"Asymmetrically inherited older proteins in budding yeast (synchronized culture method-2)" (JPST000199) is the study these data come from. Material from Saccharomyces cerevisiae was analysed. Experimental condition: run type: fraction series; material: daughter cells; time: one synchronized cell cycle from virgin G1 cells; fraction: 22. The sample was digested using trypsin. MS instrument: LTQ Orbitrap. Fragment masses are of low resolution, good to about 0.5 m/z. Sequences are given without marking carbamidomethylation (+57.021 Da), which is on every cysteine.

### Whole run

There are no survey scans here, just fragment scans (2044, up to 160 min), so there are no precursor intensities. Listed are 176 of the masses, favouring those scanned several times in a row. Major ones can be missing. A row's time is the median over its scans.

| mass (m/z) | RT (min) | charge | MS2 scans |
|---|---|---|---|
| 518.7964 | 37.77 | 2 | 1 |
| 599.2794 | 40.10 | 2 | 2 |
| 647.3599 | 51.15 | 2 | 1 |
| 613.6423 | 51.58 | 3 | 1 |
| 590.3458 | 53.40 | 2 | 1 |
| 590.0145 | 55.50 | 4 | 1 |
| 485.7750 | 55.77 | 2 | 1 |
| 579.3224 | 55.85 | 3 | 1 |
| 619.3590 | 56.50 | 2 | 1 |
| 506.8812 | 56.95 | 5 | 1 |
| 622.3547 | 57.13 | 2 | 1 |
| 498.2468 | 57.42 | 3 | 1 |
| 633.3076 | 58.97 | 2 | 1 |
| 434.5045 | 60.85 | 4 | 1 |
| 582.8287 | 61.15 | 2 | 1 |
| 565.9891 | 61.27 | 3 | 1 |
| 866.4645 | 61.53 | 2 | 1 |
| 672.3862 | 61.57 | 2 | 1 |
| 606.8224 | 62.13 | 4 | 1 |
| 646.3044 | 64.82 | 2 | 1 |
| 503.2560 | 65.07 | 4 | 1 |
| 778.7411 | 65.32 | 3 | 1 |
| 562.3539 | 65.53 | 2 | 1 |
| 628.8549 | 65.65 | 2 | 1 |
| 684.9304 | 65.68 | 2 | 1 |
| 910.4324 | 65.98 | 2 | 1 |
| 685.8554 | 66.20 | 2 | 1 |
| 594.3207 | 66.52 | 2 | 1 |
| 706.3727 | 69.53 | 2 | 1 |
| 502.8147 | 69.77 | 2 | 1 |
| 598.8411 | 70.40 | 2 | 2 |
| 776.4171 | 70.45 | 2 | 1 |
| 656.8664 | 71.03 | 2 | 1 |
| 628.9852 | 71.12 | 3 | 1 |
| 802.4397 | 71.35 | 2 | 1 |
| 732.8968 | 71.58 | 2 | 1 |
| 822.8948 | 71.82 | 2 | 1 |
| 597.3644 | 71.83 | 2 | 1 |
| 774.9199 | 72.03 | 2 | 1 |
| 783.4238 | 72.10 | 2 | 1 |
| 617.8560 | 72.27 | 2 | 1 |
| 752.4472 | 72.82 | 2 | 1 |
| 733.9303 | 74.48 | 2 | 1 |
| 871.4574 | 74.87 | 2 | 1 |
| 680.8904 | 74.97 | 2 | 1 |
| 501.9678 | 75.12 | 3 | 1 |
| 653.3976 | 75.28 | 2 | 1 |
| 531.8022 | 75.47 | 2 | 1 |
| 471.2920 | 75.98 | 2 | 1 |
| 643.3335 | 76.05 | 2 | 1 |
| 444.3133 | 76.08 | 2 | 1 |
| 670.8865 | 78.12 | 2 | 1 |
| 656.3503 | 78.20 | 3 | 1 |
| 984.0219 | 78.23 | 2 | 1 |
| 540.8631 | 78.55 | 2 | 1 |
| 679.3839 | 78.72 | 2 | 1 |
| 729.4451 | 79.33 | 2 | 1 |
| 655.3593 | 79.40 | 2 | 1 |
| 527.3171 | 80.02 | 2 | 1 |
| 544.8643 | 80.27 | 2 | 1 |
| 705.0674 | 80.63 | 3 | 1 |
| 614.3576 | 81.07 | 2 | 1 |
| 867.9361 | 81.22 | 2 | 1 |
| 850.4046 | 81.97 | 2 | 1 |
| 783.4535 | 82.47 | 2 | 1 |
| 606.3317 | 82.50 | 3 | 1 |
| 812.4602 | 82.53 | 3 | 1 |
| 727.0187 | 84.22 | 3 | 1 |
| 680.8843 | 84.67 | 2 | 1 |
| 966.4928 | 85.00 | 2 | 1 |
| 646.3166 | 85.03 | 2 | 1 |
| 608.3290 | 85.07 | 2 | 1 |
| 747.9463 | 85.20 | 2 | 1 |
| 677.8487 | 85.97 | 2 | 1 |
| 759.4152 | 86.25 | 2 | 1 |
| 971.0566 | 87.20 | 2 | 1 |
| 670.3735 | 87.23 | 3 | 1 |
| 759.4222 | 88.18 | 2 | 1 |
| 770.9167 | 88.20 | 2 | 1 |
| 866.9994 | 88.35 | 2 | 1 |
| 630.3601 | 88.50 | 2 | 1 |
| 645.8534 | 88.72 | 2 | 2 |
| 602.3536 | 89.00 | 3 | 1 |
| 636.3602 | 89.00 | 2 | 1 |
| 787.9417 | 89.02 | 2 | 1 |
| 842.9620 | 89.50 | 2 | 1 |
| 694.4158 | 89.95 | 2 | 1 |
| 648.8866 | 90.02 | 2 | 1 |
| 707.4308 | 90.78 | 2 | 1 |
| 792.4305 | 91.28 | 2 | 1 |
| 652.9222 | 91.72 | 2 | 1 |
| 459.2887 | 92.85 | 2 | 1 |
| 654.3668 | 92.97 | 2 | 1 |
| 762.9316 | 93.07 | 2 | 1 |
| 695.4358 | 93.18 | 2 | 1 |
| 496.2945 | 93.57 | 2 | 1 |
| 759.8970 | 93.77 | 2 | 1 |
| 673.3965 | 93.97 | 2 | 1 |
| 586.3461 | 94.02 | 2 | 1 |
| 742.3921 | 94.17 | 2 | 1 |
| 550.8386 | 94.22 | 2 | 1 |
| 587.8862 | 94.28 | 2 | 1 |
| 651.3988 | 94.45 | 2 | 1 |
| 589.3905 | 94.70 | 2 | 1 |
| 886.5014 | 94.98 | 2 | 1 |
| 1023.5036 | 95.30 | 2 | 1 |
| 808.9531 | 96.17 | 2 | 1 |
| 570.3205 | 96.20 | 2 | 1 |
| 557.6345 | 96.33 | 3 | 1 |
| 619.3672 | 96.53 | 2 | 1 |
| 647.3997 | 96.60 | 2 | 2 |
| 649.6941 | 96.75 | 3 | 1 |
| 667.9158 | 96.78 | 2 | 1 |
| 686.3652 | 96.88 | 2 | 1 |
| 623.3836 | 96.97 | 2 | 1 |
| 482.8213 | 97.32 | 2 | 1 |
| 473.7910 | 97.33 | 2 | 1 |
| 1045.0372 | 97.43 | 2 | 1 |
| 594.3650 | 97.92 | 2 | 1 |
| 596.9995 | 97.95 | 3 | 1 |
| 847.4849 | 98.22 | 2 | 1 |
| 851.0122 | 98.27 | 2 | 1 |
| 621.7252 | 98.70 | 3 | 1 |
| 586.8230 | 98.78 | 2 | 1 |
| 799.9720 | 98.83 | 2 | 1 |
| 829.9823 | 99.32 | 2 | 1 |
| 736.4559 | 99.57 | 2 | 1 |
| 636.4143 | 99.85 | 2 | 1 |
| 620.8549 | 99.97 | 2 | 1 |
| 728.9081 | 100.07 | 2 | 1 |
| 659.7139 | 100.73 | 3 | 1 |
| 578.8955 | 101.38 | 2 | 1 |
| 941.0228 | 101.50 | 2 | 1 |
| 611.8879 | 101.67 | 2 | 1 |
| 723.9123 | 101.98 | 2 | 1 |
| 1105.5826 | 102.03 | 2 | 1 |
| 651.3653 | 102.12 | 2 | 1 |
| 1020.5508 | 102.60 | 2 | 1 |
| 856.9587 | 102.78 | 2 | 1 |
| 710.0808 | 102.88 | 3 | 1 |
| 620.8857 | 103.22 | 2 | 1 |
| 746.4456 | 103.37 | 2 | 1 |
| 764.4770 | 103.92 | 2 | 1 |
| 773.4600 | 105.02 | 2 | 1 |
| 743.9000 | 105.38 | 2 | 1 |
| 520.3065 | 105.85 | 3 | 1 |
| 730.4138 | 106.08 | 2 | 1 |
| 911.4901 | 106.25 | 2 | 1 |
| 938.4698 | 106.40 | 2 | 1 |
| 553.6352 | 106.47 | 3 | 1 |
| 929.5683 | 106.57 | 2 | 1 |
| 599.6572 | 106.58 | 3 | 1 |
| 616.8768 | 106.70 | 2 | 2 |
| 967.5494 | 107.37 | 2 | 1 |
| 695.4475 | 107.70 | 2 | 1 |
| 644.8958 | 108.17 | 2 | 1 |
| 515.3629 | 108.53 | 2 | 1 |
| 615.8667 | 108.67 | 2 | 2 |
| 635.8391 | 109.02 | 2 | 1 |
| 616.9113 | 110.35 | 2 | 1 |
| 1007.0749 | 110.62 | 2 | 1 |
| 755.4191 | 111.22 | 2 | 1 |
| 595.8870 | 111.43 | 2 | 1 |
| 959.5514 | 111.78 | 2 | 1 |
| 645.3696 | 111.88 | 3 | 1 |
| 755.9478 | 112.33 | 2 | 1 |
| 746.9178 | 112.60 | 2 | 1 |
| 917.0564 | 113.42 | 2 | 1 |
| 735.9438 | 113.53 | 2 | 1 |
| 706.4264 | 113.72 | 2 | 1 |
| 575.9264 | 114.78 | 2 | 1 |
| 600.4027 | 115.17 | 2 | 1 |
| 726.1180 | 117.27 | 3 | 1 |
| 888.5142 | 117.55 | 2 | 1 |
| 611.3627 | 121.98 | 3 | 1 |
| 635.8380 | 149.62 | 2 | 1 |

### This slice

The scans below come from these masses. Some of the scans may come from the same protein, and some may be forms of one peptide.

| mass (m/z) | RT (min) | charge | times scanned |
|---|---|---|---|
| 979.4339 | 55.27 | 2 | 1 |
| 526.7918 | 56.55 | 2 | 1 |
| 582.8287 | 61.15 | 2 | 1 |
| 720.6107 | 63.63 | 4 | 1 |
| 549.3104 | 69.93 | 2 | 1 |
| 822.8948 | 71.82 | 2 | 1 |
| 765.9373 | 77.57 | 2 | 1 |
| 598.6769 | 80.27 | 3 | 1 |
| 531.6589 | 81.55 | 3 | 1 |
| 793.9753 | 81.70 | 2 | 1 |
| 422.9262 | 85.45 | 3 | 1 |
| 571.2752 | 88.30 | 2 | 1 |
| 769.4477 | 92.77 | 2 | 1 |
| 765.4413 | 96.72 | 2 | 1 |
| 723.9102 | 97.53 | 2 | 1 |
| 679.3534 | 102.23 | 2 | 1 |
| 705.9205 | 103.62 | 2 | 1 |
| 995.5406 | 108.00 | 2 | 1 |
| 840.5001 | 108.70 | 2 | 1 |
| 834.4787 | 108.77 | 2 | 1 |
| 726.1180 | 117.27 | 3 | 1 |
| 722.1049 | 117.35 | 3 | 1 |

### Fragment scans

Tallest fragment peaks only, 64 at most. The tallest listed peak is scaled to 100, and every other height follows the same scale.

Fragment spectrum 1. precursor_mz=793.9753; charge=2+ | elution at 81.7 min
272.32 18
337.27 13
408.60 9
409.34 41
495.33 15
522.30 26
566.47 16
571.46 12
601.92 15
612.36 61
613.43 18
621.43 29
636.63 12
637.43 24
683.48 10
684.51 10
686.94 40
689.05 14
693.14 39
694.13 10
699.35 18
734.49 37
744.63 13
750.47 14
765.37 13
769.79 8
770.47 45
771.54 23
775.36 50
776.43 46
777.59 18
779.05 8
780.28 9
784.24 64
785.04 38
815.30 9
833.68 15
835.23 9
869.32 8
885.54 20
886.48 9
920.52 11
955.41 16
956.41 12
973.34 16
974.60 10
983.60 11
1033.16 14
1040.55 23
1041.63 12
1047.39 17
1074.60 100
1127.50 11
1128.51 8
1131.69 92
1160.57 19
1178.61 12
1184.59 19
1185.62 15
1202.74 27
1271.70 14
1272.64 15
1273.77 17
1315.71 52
Candidate: TIVAAGPGSVLVIHPR - near certain
Source protein: Coatomer subunit alpha (COP1, P53622)
Marked peaks:
- y10, 1074.60
- y11, 1131.69
- b14, 1315.71
- y3, 409.34
- y14^2, 686.94
- y6, 734.49
- y5, 621.43
- y12, 1202.74
- y4, 522.30
- y13^2, 637.43
- y2, 272.32
- y13, 1273.77
- y11^2, 566.47
- b6-H2O, 495.33
- y7, 833.68
- y12^2, 601.92
- b13, 1178.61
- y8, 920.52

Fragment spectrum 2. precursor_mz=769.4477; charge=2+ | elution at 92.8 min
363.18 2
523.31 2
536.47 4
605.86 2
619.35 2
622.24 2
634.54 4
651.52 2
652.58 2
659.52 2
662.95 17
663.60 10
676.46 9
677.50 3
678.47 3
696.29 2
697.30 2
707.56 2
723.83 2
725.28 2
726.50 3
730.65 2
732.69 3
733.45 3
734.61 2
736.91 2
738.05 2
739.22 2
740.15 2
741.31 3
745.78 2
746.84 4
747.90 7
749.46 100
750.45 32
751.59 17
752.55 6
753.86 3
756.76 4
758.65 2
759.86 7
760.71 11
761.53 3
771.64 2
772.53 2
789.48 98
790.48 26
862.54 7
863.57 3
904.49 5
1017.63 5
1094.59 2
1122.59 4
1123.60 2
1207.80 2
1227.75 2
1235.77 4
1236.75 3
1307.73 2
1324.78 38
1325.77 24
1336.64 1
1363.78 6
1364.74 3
Candidate: GRPPIIDLPYIQR - near certain
Source protein: Chromatin structure-remodeling complex subunit RSC2 (RSC2, Q06488)
Marked peaks:
- b7, 749.46
- y6, 789.48
- y11, 1324.78
- b7 M+1, 750.45
- y6 M+1, 790.48
- y11 M+1, 1325.77
- y11^2, 662.95
- p-H2O^2, 760.71
- y5, 676.46
- b8, 862.54
- b12, 1363.78
- y7, 904.49
- y8, 1017.63
- b10, 1122.59
- b11, 1235.77
- b6, 634.54
- b12 M+1, 1364.74
- y5 M+1, 677.50
- b11 M+1, 1236.75
- b8 M+1, 863.57
- y10, 1227.75
- b10 M+1, 1123.60

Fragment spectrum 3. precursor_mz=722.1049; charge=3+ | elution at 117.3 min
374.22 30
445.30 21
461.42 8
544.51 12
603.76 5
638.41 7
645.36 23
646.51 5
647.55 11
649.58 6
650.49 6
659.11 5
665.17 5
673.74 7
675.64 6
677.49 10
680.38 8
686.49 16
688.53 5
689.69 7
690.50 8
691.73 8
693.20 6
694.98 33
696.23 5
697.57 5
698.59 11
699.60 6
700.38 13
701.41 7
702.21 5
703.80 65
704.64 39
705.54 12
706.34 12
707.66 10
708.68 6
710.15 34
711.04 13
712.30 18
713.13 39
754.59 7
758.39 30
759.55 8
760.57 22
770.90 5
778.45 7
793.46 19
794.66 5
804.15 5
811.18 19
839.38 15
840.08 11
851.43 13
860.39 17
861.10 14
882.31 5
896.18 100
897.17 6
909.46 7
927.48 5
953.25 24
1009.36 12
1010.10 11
Candidate: KDPIILIPSAASSILTVANIK - near certain
Source protein: Cell division control protein 73 (CDC73, Q06697)
Marked peaks:
- b18^2, 896.18
- b14^2, 703.80
- b14-H2O^2, 694.98
- y7, 758.39
- y3, 374.22
- b19^2, 953.25
- y6, 645.36
- b15^2, 760.57
- y4, 445.30
- b16^2, 811.18
- b7, 793.46
- b17^2, 860.39
- y14^2, 686.49
- b13^2, 647.55
- y14-H2O^2, 677.49
- y7 M+1, 759.55
- b6, 680.38
- b12^2, 603.76
- y6 M+1, 646.51
- b7 M+1, 794.66

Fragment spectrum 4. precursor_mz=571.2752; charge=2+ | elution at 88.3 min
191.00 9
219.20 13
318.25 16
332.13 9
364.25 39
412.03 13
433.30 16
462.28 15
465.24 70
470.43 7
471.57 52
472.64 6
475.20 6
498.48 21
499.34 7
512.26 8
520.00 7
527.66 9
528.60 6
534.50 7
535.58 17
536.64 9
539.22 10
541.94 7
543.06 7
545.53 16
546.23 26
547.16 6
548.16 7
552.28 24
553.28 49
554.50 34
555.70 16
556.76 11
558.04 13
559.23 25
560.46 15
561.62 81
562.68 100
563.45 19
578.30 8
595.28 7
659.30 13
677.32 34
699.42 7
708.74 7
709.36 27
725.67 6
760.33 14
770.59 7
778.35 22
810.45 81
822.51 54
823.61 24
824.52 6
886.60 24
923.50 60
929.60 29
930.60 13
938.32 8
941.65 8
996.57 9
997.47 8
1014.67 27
Candidate: SMITMITCGK - near certain
Source protein: Fe-S cluster assembly protein DRE2 (DRE2, P36152)
Marked peaks:
- p-H2O^2, 562.68
- y7, 810.45
- y4, 465.24
- y8, 923.50
- y3, 364.25
- b6, 677.32
- y6, 709.36
- b5-H2O, 546.23
- b7, 778.35
- b4, 433.30
- y8^2, 462.28
- b7-H2O, 760.33
- b2, 219.20
- b6-H2O, 659.30
- b3, 332.13
- y5, 578.30
- b8, 938.32
- b5-H2O M+1, 547.16

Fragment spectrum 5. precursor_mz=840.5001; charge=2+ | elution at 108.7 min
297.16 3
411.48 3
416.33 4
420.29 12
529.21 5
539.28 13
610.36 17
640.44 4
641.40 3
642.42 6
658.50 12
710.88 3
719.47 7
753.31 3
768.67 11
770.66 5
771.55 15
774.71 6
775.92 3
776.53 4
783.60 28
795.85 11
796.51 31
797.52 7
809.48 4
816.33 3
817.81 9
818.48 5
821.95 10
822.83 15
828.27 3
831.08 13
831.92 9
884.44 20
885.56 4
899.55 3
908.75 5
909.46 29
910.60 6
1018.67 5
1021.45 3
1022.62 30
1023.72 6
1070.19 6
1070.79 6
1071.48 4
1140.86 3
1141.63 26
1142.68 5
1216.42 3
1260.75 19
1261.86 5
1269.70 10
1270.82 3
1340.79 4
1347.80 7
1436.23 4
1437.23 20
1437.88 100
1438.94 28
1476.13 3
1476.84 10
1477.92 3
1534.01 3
Candidate: GGK(+6.02)PAQLIIWALSEGK(+6.02) - very likely
Source protein: Eukaryotic translation initiation factor 2A (YGR054W, P53235)
Marked peaks:
- y7, 796.51
- y9, 1022.62
- y8, 909.46
- y14^2, 783.60
- b11, 1141.63
- b9, 884.44
- y6, 610.36
- b8, 771.55
- y5, 539.28
- b7, 658.50
- y7 M+1, 797.52
- y8 M+1, 910.60
- b10, 1070.79
- y9 M+1, 1023.72
- b11 M+1, 1142.68
- b9 M+1, 885.56
- b7-H2O, 640.44

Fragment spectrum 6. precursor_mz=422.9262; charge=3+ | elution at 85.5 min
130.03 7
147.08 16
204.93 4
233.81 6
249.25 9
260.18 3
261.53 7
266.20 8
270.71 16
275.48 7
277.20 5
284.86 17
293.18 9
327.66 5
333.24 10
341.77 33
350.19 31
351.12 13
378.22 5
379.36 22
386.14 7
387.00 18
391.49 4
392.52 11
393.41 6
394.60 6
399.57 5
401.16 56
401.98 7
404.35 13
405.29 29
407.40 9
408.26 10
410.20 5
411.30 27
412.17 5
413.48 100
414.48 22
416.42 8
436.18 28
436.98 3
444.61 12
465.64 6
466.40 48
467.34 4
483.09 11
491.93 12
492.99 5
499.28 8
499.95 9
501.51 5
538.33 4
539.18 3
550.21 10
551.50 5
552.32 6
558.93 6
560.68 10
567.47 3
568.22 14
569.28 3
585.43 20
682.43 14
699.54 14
Candidate: KHLSGTRVIQK - very likely
Source protein: General negative regulator of transcription subunit 4 (MOT2, P34909)
Marked peaks:
- y7^2, 401.16
- b4, 466.40
- b3, 379.36
- y1, 147.08
- b2-NH3 or y6^3, 249.25
- b2, 266.20
- y9^2, 501.51
- b4 M+1, 467.34

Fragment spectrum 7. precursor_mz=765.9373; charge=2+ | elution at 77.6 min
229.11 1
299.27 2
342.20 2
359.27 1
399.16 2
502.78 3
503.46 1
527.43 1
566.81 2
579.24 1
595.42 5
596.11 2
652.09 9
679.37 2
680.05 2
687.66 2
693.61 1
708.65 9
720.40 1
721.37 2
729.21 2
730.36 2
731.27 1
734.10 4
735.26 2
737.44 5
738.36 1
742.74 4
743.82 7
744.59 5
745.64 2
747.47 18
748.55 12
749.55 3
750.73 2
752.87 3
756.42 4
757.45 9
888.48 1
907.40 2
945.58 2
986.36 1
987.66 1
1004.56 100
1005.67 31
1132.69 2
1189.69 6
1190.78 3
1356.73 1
Candidate: DIIGKPYGSQIAIR - near certain
Source protein: tRNA (adenine(58)-N(1))-methyltransferase catalytic subunit TRM61 (GCD14, P46959)
Marked peaks:
- y9, 1004.56
- y9 M+1, 1005.67
- y12^2, 652.09
- y13^2, 708.65
- y11, 1189.69
- y11^2, 595.42
- y11 M+1, 1190.78
- y9^2, 502.78
- y10^2, 566.81
- b4, 399.16
- y8, 907.40

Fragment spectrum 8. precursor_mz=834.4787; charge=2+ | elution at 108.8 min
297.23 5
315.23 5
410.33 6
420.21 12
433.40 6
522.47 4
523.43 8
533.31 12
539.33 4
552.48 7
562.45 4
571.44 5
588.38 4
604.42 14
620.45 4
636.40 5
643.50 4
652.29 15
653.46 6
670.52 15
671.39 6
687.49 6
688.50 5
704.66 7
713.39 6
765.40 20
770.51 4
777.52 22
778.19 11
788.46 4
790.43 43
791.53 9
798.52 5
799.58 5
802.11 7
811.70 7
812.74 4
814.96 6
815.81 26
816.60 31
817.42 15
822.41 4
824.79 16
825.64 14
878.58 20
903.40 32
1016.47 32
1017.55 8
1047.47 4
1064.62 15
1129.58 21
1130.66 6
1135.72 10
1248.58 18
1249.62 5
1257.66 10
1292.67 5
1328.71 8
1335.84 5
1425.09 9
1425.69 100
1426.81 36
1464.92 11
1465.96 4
Candidate: GGKPAQLIIWALSEGK - near certain
Source protein: Eukaryotic translation initiation factor 2A (YGR054W, P53235)
Marked peaks:
- y13, 1425.69
- y7, 790.43
- y13 M+1, 1426.81
- y8, 903.40
- y9, 1016.47
- y14^2, 777.52
- y10, 1129.58
- b8, 765.40
- b9, 878.58
- b12, 1248.58
- b10, 1064.62
- b7, 652.29
- y6, 604.42
- y5, 533.31
- y4, 420.21
- b14, 1464.92
- b11, 1135.72
- y11, 1257.66
- y7 M+1, 791.53
- y9 M+1, 1017.55
- y12, 1328.71
- b7 M+1, 653.46
- y10 M+1, 1130.66
- y13^2, 713.39
- b13, 1335.84
- b12 M+1, 1249.62
- y3-H2O, 315.23
- b10-NH3, 1047.47
- b6, 539.33
- b14 M+1, 1465.96

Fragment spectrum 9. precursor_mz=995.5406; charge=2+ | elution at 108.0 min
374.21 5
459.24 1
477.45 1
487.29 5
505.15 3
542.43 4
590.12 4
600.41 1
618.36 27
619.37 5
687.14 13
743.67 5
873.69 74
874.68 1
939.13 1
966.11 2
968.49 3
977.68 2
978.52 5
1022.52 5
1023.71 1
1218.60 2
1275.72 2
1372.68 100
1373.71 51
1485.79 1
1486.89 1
Candidate: IMPYIPGPVPYVTNSITK - very likely
Source protein: Bud emergence protein 1 (BEM1, P29366)
Marked peaks:
- y13, 1372.68
- y16^2, 873.69
- y13 M+1, 1373.71
- b5, 618.36
- y13^2, 687.14
- b5 M+1, 619.37
- b4-H2O, 487.29
- y9, 1022.52
- y14^2, 743.67
- b4, 505.15
- b9, 968.49
- y11, 1218.60
- y14, 1485.79
- y14 M+1, 1486.89
- y9 M+1, 1023.71

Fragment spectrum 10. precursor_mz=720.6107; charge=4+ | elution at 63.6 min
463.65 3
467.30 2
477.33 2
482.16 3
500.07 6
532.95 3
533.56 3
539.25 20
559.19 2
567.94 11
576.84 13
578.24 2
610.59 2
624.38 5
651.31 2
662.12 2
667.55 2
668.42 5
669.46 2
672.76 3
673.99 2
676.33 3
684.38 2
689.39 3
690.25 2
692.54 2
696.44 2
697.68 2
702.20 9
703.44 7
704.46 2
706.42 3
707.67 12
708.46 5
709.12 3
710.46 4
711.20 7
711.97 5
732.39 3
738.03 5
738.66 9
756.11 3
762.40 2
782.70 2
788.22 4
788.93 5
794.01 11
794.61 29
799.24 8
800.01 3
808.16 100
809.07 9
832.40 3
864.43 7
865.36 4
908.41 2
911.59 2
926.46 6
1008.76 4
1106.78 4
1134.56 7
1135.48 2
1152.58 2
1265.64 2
Candidate: SPNSNPAPVSNSIPGNHAVIPNHTNTSR - very likely
Source protein: Phosphopantothenoylcysteine decarboxylase subunit SIS2 (SIS2, P36024)
Marked peaks:
- y15^2, 808.16
- y15^3, 539.25
- y16^3 or b12^2, 576.84
- y15-H2O^2 or y15-NH3^2, 799.24
- b12-H2O, 1134.56
- y8, 926.46
- b7, 668.42
- y21^2, 1106.78
- b15^2, 710.46
- y19^2, 1008.76
- y5, 578.24
- b13, 1265.64
- b7 M+1, 669.46

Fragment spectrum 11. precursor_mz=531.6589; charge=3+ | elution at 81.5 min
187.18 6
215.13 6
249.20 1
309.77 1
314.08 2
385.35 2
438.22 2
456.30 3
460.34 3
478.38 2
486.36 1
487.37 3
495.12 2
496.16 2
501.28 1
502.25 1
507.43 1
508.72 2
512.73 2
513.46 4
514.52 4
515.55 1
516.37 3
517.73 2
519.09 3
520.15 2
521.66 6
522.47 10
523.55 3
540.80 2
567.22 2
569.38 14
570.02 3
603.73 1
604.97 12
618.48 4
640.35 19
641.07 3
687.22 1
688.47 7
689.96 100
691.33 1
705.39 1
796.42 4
Relative to scan 1, this peptide measures about 6.02 Da heavier. Moved by the same mass, divided by the ion's charge: that scan's y11^2 to 569.38, y12^2 to 604.97, y13^2 to 640.35, y14^2 to 689.96.
Candidate: TIVAAGPGSVLVIHPR(+6.02) - very likely
Source protein: Coatomer subunit alpha (COP1, P53622)
Marked peaks:
- y14^2, 689.96
- y13^2, 640.35
- y11^2, 569.38
- y12^2, 604.97
- a2, 187.18
- b2, 215.13
- b6, 513.46
- b5, 456.30
- y10^2, 540.80
- b5-H2O, 438.22

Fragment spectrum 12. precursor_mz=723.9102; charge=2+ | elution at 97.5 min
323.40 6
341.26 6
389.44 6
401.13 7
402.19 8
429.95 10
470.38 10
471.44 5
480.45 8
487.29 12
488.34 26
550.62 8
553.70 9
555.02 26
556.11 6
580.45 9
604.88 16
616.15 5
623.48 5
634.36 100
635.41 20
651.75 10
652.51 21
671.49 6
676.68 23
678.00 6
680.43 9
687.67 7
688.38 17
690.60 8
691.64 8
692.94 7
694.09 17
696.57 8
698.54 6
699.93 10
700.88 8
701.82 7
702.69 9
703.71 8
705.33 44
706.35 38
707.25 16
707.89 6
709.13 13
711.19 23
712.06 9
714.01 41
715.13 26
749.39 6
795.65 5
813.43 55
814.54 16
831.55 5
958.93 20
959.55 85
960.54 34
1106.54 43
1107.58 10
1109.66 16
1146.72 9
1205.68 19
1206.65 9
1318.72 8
Candidate: KLVFPIDFPSQR - near certain
Source protein: Signal peptidase complex subunit 1 (SPC1, P46965)
Marked peaks:
- y5, 634.36
- y8, 959.55
- b7, 813.43
- y9, 1106.54
- b4, 488.34
- y5 M+1, 635.41
- y10, 1205.68
- b7 M+1, 814.54
- y4, 487.29
- b4-H2O, 470.38
- y9 M+1, 1107.58
- b6-H2O, 680.43
- y10 M+1, 1206.65
- y9^2, 553.70
- y8^2, 480.45
- y11, 1318.72
- b6, 698.54
- b3-H2O, 323.40
- y6, 749.39
- b3, 341.26

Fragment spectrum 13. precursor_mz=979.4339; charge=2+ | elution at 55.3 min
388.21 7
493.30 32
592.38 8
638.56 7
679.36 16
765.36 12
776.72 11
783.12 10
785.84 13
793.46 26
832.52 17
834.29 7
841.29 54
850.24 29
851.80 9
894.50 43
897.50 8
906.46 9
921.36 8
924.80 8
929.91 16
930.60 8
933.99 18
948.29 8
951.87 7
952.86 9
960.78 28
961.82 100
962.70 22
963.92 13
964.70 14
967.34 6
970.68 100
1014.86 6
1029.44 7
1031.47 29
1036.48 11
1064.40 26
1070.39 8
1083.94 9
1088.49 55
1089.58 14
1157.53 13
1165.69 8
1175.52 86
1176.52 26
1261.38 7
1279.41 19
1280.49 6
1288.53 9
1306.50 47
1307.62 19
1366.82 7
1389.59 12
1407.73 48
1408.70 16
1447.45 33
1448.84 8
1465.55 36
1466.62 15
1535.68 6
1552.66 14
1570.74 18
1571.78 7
Candidate: VCQYTMSGHTNSVSCVK - near certain
Source protein: Ribosome assembly protein 4 (RSA4, P25382)
Marked peaks:
- p-H2O^2, 970.68
- y11, 1175.52
- y10, 1088.49
- y13, 1407.73
- y12, 1306.50
- y8, 894.50
- b13, 1465.55
- b13-H2O, 1447.45
- y4, 493.30
- y15^2, 850.24
- y9, 1031.47
- y7, 793.46
- b9, 1064.40
- y11 M+1, 1176.52
- b11, 1279.41
- y12 M+1, 1307.62
- y14, 1570.74
- y16^2, 929.91
- y6, 679.36
- y13 M+1, 1408.70
- b13 M+1, 1466.62
- b14, 1552.66
- y10 M+1, 1089.58
- y14^2, 785.84
- y11-H2O, 1157.53
- b6-H2O, 765.36
- y13-H2O, 1389.59
- b6, 783.12
- b16^2, 906.46
- y12-H2O, 1288.53
- y5, 592.38
- y10-H2O, 1070.39
- b10, 1165.69
- y14 M+1, 1571.78
- b11-H2O, 1261.38
- b11 M+1, 1280.49
- b14-NH3, 1535.68

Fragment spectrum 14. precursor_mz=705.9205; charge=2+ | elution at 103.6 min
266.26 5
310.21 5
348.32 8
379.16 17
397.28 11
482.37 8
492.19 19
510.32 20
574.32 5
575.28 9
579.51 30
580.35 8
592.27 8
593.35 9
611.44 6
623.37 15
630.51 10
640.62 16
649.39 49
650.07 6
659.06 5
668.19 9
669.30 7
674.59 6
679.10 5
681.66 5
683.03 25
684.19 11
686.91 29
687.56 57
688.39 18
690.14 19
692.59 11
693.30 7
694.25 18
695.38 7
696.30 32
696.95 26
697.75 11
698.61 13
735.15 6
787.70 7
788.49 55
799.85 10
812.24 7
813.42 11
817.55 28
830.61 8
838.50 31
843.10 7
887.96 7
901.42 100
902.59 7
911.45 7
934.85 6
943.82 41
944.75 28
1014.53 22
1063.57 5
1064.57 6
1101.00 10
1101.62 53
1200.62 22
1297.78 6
Candidate: IPVSIITGYLGSGK(+6.02) - near certain
Source protein: Zinc-regulated GTPase metalloprotein activator 1 (ZNG1, P53729)
Marked peaks:
- y9, 901.42
- y7, 687.56
- y8, 788.49
- y11, 1101.62
- y13^2, 649.39
- p-H2O^2, 696.95
- y12, 1200.62
- y10, 1014.53
- b5, 510.32
- b5-H2O, 492.19
- y7 M+1, 688.39
- b4-H2O, 379.16
- b6, 623.37
- b4, 397.28
- y6, 630.51
- a5, 482.37
- y9 M+1, 902.59
- y13, 1297.78
- b3, 310.21

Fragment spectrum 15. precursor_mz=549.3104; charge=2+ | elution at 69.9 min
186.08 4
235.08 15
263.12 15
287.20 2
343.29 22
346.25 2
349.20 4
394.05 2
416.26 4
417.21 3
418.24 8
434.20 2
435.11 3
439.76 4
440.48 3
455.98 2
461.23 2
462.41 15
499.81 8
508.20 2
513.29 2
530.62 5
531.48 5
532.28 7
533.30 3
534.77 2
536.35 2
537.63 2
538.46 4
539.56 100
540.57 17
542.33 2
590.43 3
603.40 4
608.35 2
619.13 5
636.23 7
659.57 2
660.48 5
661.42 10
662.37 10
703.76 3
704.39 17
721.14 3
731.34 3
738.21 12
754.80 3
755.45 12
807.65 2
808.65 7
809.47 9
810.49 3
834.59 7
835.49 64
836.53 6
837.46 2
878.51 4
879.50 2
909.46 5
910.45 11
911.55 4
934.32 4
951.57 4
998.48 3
Candidate: VYMNQLPVK(+6.02) - near certain
Source protein: Proteasome-interacting protein CIC1 (CIC1, P38779)
Marked peaks:
- y7, 835.49
- y6, 704.39
- y4, 462.41
- a2 or y2-NH3, 235.08
- b2, 263.12
- y7^2, 418.24
- y8^2, 499.81
- b5, 636.23
- y7 M+1, 836.53
- y3, 349.20
- b6-H2O, 731.34
- y5, 590.43
- y8, 998.48
- b4, 508.20

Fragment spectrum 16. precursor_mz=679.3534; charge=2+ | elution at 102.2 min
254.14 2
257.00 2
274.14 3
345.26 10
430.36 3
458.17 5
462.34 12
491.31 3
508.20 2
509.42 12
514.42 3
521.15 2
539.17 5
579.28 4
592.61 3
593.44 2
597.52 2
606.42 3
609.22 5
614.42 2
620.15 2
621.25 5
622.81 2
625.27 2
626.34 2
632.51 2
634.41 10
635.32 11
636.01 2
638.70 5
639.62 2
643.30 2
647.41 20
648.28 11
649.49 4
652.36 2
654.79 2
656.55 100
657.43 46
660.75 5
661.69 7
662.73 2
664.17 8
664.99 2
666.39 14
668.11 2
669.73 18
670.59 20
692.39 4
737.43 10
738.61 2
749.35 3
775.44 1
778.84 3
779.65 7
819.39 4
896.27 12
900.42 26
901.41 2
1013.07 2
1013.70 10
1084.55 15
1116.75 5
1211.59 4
Candidate: ICAIYAGFPAFK - near certain
Source protein: Putative 2-hydroxyacid dehydrogenase YGL185C (YGL185C, P53100)
Marked peaks:
- y8, 900.42
- p-H2O^2, 670.59
- y10, 1084.55
- y6, 666.39
- b8, 896.27
- y4, 462.34
- y7, 737.43
- b3, 345.26
- y9, 1013.70
- b5, 621.25
- b4, 458.17
- y5, 609.22
- b11, 1211.59
- b6, 692.39
- b2, 274.14
- b7, 749.35
- a4, 430.36
- y7 M+1, 738.61
- y11^2, 622.81
- y8 M+1, 901.41

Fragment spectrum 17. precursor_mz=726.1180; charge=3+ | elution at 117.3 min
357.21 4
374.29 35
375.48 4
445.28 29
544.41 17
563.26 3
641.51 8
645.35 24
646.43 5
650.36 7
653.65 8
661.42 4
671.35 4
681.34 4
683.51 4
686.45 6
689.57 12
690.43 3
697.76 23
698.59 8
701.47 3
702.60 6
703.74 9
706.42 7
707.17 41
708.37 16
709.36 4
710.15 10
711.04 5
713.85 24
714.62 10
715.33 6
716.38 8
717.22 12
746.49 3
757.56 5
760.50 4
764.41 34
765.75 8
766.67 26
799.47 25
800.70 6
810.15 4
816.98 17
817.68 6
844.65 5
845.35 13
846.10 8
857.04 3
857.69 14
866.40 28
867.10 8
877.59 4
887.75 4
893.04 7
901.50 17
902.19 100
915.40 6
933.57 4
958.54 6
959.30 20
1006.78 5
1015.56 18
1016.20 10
Candidate: no confident match

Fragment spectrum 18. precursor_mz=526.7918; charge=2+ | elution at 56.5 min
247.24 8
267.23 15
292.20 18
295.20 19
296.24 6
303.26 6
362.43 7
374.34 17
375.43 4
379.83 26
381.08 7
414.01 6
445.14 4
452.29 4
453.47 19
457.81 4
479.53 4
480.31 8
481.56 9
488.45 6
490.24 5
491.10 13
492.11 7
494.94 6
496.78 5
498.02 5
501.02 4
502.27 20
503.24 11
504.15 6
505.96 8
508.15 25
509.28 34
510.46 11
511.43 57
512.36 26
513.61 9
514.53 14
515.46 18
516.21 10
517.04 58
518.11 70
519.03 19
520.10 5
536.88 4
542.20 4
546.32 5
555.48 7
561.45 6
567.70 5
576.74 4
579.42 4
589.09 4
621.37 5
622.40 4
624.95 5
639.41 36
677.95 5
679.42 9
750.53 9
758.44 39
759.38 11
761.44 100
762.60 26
Candidate: VSVQTYLSR - likely
Source protein: Putative transcription factor SEF1 (SEF1, P34228), if the peptide is right
Marked peaks:
- p-H2O^2, 518.11
- y5, 639.41
- b5, 515.46
- y5-H2O, 621.37

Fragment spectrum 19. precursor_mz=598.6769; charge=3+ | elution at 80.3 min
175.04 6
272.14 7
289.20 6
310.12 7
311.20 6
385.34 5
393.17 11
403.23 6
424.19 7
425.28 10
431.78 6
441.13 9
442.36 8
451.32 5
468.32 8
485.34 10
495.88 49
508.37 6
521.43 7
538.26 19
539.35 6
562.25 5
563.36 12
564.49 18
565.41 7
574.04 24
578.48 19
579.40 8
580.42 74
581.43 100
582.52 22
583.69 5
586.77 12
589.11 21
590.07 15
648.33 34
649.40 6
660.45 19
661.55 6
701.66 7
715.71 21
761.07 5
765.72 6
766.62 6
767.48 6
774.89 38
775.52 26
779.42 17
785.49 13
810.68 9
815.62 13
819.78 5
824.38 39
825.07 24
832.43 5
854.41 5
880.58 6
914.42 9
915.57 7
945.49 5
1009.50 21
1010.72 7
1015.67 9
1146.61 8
Candidate: R(+6.02)PTYAALTEHPWLVK(+6.02) - near certain
Source protein: MAP kinase kinase PBS2 (PBS2, P08018)
Marked peaks:
- y5, 648.33
- b10^2, 574.04
- b9, 1009.50
- b12^2, 715.71
- b7, 779.42
- y6, 785.49
- y6^2, 393.17
- b8^2, 441.13
- y8, 1015.67
- y7, 914.42
- b10, 1146.61
- y6-H2O, 767.48
- y8^2, 508.37
- b8, 880.58

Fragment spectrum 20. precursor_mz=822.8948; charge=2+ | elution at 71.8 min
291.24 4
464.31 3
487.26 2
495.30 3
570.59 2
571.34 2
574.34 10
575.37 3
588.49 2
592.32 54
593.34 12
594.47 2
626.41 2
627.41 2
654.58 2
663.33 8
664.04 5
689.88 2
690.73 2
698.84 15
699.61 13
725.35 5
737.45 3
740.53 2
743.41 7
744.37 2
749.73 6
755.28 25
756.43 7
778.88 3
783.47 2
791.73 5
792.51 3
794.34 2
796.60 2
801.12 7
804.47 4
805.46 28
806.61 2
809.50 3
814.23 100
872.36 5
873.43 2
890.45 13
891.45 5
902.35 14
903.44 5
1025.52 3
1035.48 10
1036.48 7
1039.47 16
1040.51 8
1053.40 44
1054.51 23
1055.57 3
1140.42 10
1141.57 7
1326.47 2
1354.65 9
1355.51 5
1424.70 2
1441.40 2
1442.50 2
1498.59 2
Candidate: FTAGQTHFYPGFSGK - near certain
Source protein: Protein transport protein SEC24 (SEC24, P40482)
Marked peaks:
- p-H2O^2, 814.23
- y6, 592.32
- b9, 1053.40
- y7, 755.28
- b9 M+1, 1054.51
- y9, 1039.47
- y13^2, 698.84
- y8, 902.35
- b8, 890.45
- y6 M+1, 593.34
- y10, 1140.42
- y6-H2O, 574.34
- b9-H2O, 1035.48
- b12, 1354.65
- y12^2, 663.33
- y9 M+1, 1040.51
- b7, 743.41
- y10 M+1, 1141.57
- y7 M+1, 756.43
- y8 M+1, 903.44
- b8 M+1, 891.45
- b8-H2O, 872.36
- b7-H2O, 725.35
- b12 M+1, 1355.51
- y3, 291.24
- y5, 495.30
- y7-H2O, 737.45
- a9, 1025.52
- b7 M+1, 744.37
- b5-H2O, 487.26
- b14, 1498.59

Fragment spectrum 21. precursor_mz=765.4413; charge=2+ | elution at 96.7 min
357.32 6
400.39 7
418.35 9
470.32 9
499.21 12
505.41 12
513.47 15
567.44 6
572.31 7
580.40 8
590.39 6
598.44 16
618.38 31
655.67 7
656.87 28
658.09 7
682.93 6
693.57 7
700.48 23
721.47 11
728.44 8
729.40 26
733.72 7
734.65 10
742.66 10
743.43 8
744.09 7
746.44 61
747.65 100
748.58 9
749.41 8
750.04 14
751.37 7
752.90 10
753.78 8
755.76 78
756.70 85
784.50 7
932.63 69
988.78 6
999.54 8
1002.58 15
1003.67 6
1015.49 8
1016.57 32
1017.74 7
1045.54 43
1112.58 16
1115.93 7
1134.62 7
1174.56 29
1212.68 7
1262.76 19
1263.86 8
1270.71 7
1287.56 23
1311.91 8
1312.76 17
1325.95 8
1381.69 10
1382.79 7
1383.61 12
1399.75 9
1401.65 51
Candidate: KNLEIWQSLGTLK - near certain
Source protein: 20S-pre-rRNA D-site endonuclease NOB1 (NOB1, Q08444)
Marked peaks:
- p-H2O^2, 756.70
- y8, 932.63
- y7, 746.44
- y12, 1401.65
- y9, 1045.54
- y6, 618.38
- y10, 1174.56
- y7-NH3, 729.40
- y11, 1287.56
- b5, 598.44
- b9, 1112.58
- b12, 1383.61
- y4, 418.35
- b8, 999.54
- b5-H2O, 580.40
- y7-H2O, 728.44
- b6, 784.50

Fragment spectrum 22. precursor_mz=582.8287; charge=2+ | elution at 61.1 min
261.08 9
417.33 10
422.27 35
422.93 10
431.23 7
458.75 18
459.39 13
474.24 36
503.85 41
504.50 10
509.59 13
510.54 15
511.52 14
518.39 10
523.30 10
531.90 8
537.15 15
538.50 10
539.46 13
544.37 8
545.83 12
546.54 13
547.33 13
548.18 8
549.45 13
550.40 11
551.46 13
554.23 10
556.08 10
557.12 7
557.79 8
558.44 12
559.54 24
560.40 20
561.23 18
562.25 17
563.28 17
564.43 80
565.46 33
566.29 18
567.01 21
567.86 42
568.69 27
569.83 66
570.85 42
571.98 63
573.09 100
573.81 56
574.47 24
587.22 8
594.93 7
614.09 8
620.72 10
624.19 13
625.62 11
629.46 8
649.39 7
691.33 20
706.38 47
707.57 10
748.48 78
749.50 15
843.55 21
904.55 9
Candidate: SAYHLIGGVGGK(+6.02) - near certain
Source protein: Protein transport protein SEC24 (SEC24, P40482)
Marked peaks:
- b5, 571.98
- p-H2O^2, 573.81
- y8, 706.38
- y10^2, 503.85
- y9^2, 422.27
- y9, 843.55
- y11^2, 539.46
- y5, 422.93
- b5-H2O, 554.23
- y8 M+1, 707.57
- a4, 431.23

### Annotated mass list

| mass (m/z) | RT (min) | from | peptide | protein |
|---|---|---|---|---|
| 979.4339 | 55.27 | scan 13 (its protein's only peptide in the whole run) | VCQYTMSGHTNSVSCVK | RSA4 (rests on one peptide) |
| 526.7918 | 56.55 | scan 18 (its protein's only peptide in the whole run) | VSVQTYLSR (uncertain) | SEF1, if the peptide is right (rests on one peptide) |
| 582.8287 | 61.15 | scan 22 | SAYHLIGGVGGK(+6.02) | SEC24 |
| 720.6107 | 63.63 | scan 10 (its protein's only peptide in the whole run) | SPNSNPAPVSNSIPGNHAVIPNHTNTSR | SIS2 (rests on one peptide) |
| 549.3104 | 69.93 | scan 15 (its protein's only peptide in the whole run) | VYMNQLPVK(+6.02) | CIC1 (rests on one peptide) |
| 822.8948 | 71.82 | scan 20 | FTAGQTHFYPGFSGK | SEC24 |
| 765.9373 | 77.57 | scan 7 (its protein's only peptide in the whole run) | DIIGKPYGSQIAIR | GCD14 (rests on one peptide) |
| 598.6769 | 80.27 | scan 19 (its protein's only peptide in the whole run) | R(+6.02)PTYAALTEHPWLVK(+6.02) | PBS2 (rests on one peptide) |
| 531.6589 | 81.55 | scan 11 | TIVAAGPGSVLVIHPR(+6.02) | COP1 |
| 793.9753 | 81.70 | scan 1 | TIVAAGPGSVLVIHPR | COP1 |
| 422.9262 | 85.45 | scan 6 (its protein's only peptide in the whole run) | KHLSGTRVIQK | MOT2 (rests on one peptide) |
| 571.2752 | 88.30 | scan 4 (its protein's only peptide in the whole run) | SMITMITCGK | DRE2 (rests on one peptide) |
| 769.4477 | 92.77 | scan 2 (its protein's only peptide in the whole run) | GRPPIIDLPYIQR | RSC2 (rests on one peptide) |
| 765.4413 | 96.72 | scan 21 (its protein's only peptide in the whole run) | KNLEIWQSLGTLK | NOB1 (rests on one peptide) |
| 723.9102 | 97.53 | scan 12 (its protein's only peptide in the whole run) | KLVFPIDFPSQR | SPC1 (rests on one peptide) |
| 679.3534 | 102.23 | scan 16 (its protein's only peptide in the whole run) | ICAIYAGFPAFK | YGL185C (rests on one peptide) |
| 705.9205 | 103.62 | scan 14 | IPVSIITGYLGSGK(+6.02) | ZNG1 |
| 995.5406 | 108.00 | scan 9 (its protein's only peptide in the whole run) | IMPYIPGPVPYVTNSITK | BEM1 (rests on one peptide) |
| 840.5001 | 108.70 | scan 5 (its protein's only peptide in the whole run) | GGK(+6.02)PAQLIIWALSEGK(+6.02) | YGR054W (rests on one peptide) |
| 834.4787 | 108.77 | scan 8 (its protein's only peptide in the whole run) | GGKPAQLIIWALSEGK | YGR054W (rests on one peptide) |
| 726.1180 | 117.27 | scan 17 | not assigned | - |
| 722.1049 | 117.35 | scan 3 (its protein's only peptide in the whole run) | KDPIILIPSAASSILTVANIK | CDC73 (rests on one peptide) |

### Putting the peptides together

- Scans 20 and 22: 2 peptides of Protein transport protein SEC24 (SEC24, P40482). These scans cover residues 430-441 and 518-532 of its 926 residues.